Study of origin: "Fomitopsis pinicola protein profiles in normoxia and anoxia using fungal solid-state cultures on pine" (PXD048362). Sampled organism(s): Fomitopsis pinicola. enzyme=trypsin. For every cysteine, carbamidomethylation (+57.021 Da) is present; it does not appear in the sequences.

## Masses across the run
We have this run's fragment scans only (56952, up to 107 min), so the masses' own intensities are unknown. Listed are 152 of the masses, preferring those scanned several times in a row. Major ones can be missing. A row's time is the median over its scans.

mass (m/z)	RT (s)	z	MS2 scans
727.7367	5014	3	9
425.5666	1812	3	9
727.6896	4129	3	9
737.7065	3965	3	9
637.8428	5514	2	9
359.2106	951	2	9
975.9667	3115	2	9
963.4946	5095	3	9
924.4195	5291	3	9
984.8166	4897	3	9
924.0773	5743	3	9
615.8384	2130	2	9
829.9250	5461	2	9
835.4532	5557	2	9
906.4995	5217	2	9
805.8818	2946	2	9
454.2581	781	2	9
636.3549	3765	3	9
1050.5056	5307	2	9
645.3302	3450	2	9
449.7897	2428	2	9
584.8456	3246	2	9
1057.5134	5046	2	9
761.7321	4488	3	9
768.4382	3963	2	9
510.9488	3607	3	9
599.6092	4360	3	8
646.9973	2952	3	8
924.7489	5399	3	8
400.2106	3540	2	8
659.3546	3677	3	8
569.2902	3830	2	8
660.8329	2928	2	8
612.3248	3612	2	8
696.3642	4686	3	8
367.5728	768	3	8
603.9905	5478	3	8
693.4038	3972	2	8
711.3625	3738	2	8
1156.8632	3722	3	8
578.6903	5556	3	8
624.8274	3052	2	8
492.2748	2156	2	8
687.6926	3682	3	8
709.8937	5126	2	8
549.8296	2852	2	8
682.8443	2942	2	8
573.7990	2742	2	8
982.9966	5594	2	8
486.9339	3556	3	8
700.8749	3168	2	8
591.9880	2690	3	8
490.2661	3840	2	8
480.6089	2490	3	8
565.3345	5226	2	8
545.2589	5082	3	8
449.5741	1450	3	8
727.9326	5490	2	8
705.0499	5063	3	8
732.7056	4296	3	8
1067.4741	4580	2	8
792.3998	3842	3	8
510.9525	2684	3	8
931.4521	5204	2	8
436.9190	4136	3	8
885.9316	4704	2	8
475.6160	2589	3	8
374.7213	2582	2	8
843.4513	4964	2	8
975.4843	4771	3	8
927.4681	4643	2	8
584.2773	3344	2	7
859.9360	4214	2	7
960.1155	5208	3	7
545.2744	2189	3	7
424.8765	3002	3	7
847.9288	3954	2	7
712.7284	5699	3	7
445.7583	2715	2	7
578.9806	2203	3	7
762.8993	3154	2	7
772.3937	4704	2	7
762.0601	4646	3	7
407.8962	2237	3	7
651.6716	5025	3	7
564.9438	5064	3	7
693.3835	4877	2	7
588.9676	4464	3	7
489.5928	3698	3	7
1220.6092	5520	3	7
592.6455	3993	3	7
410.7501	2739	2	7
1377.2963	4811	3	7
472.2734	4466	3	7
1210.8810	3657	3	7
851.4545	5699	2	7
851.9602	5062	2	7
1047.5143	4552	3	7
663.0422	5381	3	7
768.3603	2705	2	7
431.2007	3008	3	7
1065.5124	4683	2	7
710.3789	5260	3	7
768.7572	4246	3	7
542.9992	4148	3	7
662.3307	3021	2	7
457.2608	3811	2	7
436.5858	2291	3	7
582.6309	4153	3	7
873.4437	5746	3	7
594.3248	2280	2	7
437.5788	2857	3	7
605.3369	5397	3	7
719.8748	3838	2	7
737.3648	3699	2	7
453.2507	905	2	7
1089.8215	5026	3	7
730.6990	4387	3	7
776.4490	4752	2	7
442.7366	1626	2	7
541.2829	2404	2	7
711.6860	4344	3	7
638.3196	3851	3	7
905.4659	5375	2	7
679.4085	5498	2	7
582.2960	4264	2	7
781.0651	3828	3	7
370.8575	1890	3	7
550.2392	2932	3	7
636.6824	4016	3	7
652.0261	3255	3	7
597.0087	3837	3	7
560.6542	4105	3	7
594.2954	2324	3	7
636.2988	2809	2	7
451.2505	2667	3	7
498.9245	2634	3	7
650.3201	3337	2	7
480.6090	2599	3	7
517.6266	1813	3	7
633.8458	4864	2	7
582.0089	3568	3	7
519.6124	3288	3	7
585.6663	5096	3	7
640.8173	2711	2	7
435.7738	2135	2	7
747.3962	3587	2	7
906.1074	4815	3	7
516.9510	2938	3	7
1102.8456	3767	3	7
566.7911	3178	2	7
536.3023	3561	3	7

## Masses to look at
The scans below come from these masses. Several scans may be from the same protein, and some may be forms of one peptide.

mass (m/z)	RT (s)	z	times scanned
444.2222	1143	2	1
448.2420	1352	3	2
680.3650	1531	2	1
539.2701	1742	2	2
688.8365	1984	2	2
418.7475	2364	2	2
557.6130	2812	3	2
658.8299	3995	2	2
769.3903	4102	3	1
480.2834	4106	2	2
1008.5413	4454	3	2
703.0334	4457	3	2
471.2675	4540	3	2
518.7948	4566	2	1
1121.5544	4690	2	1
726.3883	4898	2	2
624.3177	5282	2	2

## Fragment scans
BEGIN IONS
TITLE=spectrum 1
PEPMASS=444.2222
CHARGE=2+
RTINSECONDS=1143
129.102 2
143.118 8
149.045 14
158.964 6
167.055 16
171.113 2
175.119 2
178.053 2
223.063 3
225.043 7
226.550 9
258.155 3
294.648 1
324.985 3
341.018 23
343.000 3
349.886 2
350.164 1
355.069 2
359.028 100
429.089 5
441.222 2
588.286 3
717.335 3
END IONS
Explained peaks: 175.119 [y1] | 441.222 [y3] | 588.286 [y4] | 294.648 [y4++] | 717.335 [y5] | 171.113 [b2] | 350.164 [y5-H2O++] | 143.118 [a2]
Match: GLEFHER, 90%
From: Cytochrome P450 (FOMPIDRAFT_38782, S8EK59, Fomitopsis schrenkii)

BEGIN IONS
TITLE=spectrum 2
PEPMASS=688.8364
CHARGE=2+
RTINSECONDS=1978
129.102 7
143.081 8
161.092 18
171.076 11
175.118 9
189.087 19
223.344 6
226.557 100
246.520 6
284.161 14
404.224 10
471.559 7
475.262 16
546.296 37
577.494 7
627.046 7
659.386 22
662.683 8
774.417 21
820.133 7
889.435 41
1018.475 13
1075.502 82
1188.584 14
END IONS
Explained peaks: 175.118 [y1] | 404.224 [y3] | 475.262 [y4] | 546.296 [y5] | 659.386 [y6] | 774.417 [y7] | 889.435 [y8] | 1018.475 [y9] | 1075.502 [y10] | 1188.584 [y11] | 189.087 [b2] | 171.076 [b2-H2O] | 284.161 [b3-H2O] | 161.092 [a2] | 143.081 [int(AA)]
Match: STLGEDDIAATQR, 99%
From: Cytochrome P450 (FOMPIDRAFT_38782, S8EK59, Fomitopsis schrenkii)

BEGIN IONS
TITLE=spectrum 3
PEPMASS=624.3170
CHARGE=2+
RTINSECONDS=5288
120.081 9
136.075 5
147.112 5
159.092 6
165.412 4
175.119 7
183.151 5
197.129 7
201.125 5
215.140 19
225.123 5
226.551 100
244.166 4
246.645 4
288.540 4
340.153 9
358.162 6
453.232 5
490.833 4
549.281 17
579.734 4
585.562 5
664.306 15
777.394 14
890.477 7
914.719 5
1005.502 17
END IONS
Explained peaks: 175.119 [y1] | 549.281 [y4] | 664.306 [y5] | 777.394 [y6] | 890.477 [y7] | 1005.502 [y8] | 358.162 [b3] | 225.123 [b2-H2O] | 340.153 [b3-H2O] | 453.232 [b4-H2O] | 215.140 [a2] | 159.092 [immonium W]
Match: EIDLLDWTSR, 99%
From: Cytochrome P450 (FOMPIDRAFT_38782, S8EK59, Fomitopsis schrenkii)

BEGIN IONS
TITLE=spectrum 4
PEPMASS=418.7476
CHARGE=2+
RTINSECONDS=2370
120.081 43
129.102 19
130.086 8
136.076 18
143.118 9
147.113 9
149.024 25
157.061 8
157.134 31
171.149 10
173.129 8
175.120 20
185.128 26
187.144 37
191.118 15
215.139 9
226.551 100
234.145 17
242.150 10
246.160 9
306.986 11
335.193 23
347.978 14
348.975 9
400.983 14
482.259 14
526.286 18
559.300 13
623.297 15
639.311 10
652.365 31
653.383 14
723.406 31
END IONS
Explained peaks: 147.113 [y1] | 234.145 [y2] | 335.193 [y3] | 482.259 [y4] | 652.365 [y6] | 723.406 [y7] | 185.128 [b2] | 242.150 [b3] | 129.102 [y1-H2O] | 130.086 [y1-NH3] | 157.134 [a2] | 120.081 [immonium F]
Match: IAGIFTSK, 99%
From: CBS-domain-containing protein (FOMPIDRAFT_1024352, S8E6X9, Fomitopsis schrenkii)

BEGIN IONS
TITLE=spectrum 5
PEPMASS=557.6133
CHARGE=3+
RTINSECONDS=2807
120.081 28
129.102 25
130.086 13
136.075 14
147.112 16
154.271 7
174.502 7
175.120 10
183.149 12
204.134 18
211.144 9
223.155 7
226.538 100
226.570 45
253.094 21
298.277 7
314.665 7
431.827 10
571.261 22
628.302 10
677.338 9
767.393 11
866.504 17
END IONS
Explained peaks: 147.112 [y1] | 204.134 [y2] | 767.393 [y13++] | 253.094 [b2] | 571.261 [b9++] | 677.338 [b11++] | 129.102 [y1-H2O] | 130.086 [y1-NH3] | 314.665 [y6-NH3++] | 120.081 [immonium F]
Match: HDNFENIRDIVNGK, 90%
From: CBS-domain-containing protein (FOMPIDRAFT_1024352, S8E6X9, Fomitopsis schrenkii)

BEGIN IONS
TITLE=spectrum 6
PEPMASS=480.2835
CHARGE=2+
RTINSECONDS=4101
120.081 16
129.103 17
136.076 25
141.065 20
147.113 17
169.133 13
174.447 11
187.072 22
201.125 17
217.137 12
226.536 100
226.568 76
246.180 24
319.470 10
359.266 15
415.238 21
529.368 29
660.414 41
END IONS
Explained peaks: 147.113 [y1] | 246.180 [y2] | 359.266 [y3] | 529.368 [y5] | 660.414 [y6] | 187.072 [b2] | 129.103 [y1-H2O] | 415.238 [int(IMAV)]
Match: ADIMAVLVK, 99%
From: Cytochrome P450 (FOMPIDRAFT_38782, S8EK59, Fomitopsis schrenkii)

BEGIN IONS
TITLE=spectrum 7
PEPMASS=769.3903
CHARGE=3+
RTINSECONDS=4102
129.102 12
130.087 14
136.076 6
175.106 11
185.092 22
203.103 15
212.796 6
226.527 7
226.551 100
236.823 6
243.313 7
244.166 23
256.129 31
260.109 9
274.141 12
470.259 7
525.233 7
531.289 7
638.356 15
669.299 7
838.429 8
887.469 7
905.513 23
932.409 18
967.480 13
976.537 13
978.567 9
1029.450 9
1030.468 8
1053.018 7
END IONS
Explained peaks: 244.166 [y2] | 470.259 [y4] | 638.356 [y6] | 905.513 [y9] | 976.537 [y10] | 887.469 [y17++] | 203.103 [b2] | 274.141 [b3] | 967.480 [b19++] | 129.102 [y1-H2O] | 130.087 [y1-NH3] | 185.092 [b2-H2O] | 256.129 [b3-H2O] | 175.106 [a2] | 260.109 [int(VC)]
Match: TTAVCVMETVTHAPGLPAPEPK, 90%
From: CBS-domain-containing protein (FOMPIDRAFT_1024352, S8E6X9, Fomitopsis schrenkii)

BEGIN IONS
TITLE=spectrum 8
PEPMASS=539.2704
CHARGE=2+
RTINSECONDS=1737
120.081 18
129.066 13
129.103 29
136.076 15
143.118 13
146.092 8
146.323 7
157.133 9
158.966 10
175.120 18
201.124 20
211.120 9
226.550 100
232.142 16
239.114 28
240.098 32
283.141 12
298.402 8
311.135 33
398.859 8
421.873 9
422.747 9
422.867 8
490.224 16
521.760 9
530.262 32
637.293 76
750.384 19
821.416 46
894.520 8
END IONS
Explained peaks: 175.120 [y1] | 232.142 [y2] | 490.224 [y4] | 637.293 [y5] | 750.384 [y6] | 821.416 [y7] | 239.114 [b2-H2O] | 240.098 [b2-NH3] | 311.135 [b3-NH3] | 530.262 [p-H2O++] | 120.081 [immonium F]
Match: QQAIFEEGR, 99%
From: Cytochrome P450 (FOMPIDRAFT_38782, S8EK59, Fomitopsis schrenkii)

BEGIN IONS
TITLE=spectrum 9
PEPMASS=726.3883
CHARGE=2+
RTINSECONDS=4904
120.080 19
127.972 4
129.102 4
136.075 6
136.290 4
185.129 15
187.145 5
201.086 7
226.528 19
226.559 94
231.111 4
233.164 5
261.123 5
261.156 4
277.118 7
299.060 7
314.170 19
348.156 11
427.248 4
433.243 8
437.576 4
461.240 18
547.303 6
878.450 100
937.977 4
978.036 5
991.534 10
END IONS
Explained peaks: 547.303 [y4] | 878.450 [y7] | 991.534 [y8] | 185.129 [b2] | 314.170 [b3] | 461.240 [b4] | 433.243 [a4] | 201.086 [int(AE)] | 261.123 [int(PY)] | 277.118 [int(EF)] | 348.156 [int(AEF)] | 120.080 [immonium F] | 136.075 [immonium Y]
Match: IAEFIPYAPFQR, 90%
From: Cytochrome P450 (FOMPIDRAFT_38782, S8EK59, Fomitopsis schrenkii)

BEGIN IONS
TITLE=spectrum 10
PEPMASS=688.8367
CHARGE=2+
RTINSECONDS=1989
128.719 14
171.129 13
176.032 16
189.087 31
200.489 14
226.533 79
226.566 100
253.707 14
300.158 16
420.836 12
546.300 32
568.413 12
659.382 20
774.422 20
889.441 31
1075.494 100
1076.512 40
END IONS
The same precursor as scan 2 and at about the same time. The peaks in common include that scan's b2, y5, y6, y7, y8 and y10.
Explained peaks: 546.300 [y5] | 659.382 [y6] | 774.422 [y7] | 889.441 [y8] | 1075.494 [y10] | 189.087 [b2]
Match: STLGEDDIAATQR, 99%
From: Cytochrome P450 (FOMPIDRAFT_38782, S8EK59, Fomitopsis schrenkii)

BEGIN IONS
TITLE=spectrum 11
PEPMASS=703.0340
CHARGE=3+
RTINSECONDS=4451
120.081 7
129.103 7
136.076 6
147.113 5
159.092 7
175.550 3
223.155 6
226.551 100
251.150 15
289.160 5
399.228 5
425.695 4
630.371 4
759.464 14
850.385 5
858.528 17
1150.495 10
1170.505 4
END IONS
Explained peaks: 147.113 [y1] | 759.464 [y7] | 858.528 [y8] | 251.150 [b2] | 850.385 [b7] | 425.695 [b7++] | 1150.495 [b10] | 129.103 [y1-H2O] | 223.155 [a2]
Match: HLPVCNEEGNVVGLLDITK, 90%
From: CBS-domain-containing protein (FOMPIDRAFT_1024352, S8E6X9, Fomitopsis schrenkii)

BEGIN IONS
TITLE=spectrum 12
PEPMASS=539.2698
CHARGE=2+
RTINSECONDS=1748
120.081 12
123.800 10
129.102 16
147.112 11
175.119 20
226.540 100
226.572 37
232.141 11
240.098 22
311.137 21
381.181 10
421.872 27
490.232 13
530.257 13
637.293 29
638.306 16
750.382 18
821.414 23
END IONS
Same precursor as scan 8 and at about the same time. Shared peaks include scan 8's y1, y2, y4, y5, y6 and y7.
Explained peaks: 175.119 [y1] | 232.141 [y2] | 490.232 [y4] | 637.293 [y5] | 750.382 [y6] | 821.414 [y7] | 240.098 [b2-NH3] | 311.137 [b3-NH3] | 530.257 [p-H2O++] | 120.081 [immonium F]
Match: QQAIFEEGR, 99%
From: Cytochrome P450 (FOMPIDRAFT_38782, S8EK59, Fomitopsis schrenkii)

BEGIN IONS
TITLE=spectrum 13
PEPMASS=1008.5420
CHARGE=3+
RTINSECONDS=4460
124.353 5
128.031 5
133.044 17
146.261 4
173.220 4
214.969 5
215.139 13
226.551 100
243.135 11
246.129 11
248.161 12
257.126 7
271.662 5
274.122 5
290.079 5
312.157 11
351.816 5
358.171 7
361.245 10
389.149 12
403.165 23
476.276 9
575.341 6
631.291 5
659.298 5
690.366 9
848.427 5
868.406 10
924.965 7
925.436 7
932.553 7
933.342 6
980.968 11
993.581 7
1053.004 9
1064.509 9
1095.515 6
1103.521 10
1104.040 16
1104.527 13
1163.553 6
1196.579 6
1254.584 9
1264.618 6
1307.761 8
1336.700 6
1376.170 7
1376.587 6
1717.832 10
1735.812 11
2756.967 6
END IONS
Explained peaks: 690.366 [y6] | 848.427 [y8] | 1064.509 [y10] | 1163.553 [y11] | 1264.618 [y12] | 1717.832 [y16] | 993.581 [b11] | 133.044 [immonium C(cam)]
Match: GTVAALKPSPALTVPENITVSEASQLCAAK, 60% or other, 40%
From: CBS-domain-containing protein (FOMPIDRAFT_1024352, S8E6X9, Fomitopsis schrenkii), if the peptide is right

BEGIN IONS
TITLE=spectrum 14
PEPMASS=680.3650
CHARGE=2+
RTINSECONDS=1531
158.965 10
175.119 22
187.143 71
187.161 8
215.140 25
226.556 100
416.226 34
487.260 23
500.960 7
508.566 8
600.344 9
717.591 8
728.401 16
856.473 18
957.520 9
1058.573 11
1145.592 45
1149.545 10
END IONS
Explained peaks: 175.119 [y1] | 416.226 [y4] | 487.260 [y5] | 600.344 [y6] | 728.401 [y7] | 856.473 [y8] | 957.520 [y9] | 1058.573 [y10] | 1145.592 [y11] | 215.140 [b2] | 187.143 [a2]
Match: TISTTQQLAPGSR, 99%
From: CBS-domain-containing protein (FOMPIDRAFT_1024352, S8E6X9, Fomitopsis schrenkii)

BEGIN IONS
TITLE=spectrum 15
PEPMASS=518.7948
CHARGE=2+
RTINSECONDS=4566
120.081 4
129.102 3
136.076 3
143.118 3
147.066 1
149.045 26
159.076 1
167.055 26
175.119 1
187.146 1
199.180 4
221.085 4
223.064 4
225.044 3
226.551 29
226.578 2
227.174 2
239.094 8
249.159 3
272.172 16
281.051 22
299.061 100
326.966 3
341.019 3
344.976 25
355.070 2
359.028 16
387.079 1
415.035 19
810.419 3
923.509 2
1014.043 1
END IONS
Explained peaks: 175.119 [y1] | 272.172 [y2] | 810.419 [y6] | 923.509 [y7] | 227.174 [b2] | 199.180 [a2] | 120.081 [immonium F] | 136.076 [immonium Y]
Match: ILYLFDPR, 90%
From: Cytochrome P450 (FOMPIDRAFT_38782, S8EK59, Fomitopsis schrenkii)

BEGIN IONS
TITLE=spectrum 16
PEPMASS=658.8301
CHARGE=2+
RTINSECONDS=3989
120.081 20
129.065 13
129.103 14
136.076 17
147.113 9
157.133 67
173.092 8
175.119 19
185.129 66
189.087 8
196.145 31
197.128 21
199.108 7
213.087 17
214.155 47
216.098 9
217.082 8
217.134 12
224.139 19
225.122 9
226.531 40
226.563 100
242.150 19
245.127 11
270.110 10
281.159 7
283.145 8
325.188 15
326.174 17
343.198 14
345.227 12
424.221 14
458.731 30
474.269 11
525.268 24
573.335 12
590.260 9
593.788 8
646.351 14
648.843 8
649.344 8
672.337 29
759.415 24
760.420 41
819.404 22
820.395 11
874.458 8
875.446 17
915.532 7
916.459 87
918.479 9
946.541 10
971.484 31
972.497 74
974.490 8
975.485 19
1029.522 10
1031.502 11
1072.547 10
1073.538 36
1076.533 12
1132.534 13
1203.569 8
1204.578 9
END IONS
Explained peaks: 147.113 [y1] | 424.221 [y3] | 525.268 [y4] | 672.337 [y5] | 819.404 [y6] | 916.459 [y7] | 458.731 [y7++] | 1132.534 [y9] | 1203.569 [y10] | 185.129 [b2] | 129.103 [y1-H2O] | 157.133 [a2] | 120.081 [immonium F] | 136.076 [immonium Y] | 1204.578 [y10 isotope]
Match: LATDPFFTNYK, 99%
From: CBS-domain-containing protein (FOMPIDRAFT_1024352, S8E6X9, Fomitopsis schrenkii)
Further peaks fit a co-eluting peptide: QITPDWVEAVR [z=2] - 175.119 [y1] | 242.150 [b2] | 343.198 [b3] | 345.227 [y3] | 474.269 [y4] | 573.335 [y5] | 759.415 [y6] | 1072.547 [y9]

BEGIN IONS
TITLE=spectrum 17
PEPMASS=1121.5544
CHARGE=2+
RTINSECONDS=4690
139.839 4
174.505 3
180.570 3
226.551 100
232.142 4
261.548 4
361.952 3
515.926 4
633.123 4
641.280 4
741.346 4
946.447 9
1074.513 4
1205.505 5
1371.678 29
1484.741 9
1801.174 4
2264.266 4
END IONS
Explained peaks: 232.142 [y2] | 946.447 [y8] | 1074.513 [y9] | 1371.678 [y12] | 641.280 [b6-H2O]
Match: EALEDTVLPLSQPIQCTDGR, 90%
From: Cytochrome P450 (FOMPIDRAFT_38782, S8EK59, Fomitopsis schrenkii)

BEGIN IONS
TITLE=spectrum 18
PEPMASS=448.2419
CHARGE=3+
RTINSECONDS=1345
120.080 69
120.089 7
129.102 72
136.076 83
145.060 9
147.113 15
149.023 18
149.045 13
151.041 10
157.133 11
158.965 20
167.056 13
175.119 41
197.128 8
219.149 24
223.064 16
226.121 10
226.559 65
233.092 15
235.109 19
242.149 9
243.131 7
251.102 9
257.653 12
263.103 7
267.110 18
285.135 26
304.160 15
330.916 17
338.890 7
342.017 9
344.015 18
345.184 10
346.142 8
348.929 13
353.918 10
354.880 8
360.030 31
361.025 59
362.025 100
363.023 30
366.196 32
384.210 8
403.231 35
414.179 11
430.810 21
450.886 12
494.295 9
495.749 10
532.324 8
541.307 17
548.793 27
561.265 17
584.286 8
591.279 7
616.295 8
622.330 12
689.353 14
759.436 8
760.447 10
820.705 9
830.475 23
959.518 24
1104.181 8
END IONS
Explained peaks: 175.119 [y1] | 304.160 [y2] | 403.231 [y3] | 759.436 [y6] | 830.475 [y7] | 959.518 [y8] | 548.793 [y9++] | 622.330 [y10++] | 384.210 [b3] | 584.286 [b5] | 257.653 [y4-NH3++] | 366.196 [b3-H2O] | 219.149 [a2] | 414.179 [int(FHE)] | 120.080 [immonium F]
Match: VFHEALDKVER, 99%
From: CBS-domain-containing protein (FOMPIDRAFT_1024352, S8E6X9, Fomitopsis schrenkii)

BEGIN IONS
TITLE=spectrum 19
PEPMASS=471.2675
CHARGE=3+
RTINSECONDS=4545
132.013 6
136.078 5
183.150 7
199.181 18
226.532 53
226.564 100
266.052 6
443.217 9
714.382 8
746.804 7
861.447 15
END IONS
Explained peaks: 443.217 [y3] | 714.382 [y6] | 861.447 [y7] | 199.181 [a2]
Match: ILNPLFSIAHMR, 90%
From: Cytochrome P450 (FOMPIDRAFT_38782, S8EK59, Fomitopsis schrenkii)

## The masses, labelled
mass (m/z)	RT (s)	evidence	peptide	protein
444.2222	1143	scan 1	GLEFHER	Cytochrome P450 (S8EK59)
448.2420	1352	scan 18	VFHEALDKVER	CBS-domain-containing protein (S8E6X9)
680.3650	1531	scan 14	TISTTQQLAPGSR	CBS-domain-containing protein (S8E6X9)
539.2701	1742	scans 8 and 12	QQAIFEEGR	Cytochrome P450 (S8EK59)
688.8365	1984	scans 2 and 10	STLGEDDIAATQR	Cytochrome P450 (S8EK59)
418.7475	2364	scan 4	IAGIFTSK	CBS-domain-containing protein (S8E6X9)
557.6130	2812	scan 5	HDNFENIRDIVNGK	CBS-domain-containing protein (S8E6X9)
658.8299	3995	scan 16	LATDPFFTNYK	CBS-domain-containing protein (S8E6X9)
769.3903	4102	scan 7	TTAVCVMETVTHAPGLPAPEPK	CBS-domain-containing protein (S8E6X9)
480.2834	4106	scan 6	ADIMAVLVK	Cytochrome P450 (S8EK59)
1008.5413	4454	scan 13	GTVAALKPSPALTVPENITVSEASQLCAAK (uncertain)	CBS-domain-containing protein (S8E6X9), if the peptide is right
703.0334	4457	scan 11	HLPVCNEEGNVVGLLDITK	CBS-domain-containing protein (S8E6X9)
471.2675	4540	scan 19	ILNPLFSIAHMR	Cytochrome P450 (S8EK59)
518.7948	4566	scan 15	ILYLFDPR	Cytochrome P450 (S8EK59)
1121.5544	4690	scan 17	EALEDTVLPLSQPIQCTDGR	Cytochrome P450 (S8EK59)
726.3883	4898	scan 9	IAEFIPYAPFQR	Cytochrome P450 (S8EK59)
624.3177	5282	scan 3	EIDLLDWTSR	Cytochrome P450 (S8EK59)

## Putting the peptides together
- Scans 1, 2, 3, 6, 8, 9, 10, 12, 15, 17 and 19: 9 peptides of Cytochrome P450 (FOMPIDRAFT_38782, S8EK59, Fomitopsis schrenkii). These scans cover residues 56-62, 81-88, 97-105, 133-144, 171-180, 242-253, 274-295 and 391-410 of its 542 residues.
- Scans 4, 5, 7, 11, 14, 16 and 18: 7 peptides of CBS-domain-containing protein (FOMPIDRAFT_1024352, S8E6X9, Fomitopsis schrenkii). These scans cover residues 83-95, 205-234, 313-342 and 548-572 of its 716 residues. Scan 13 may belong here too.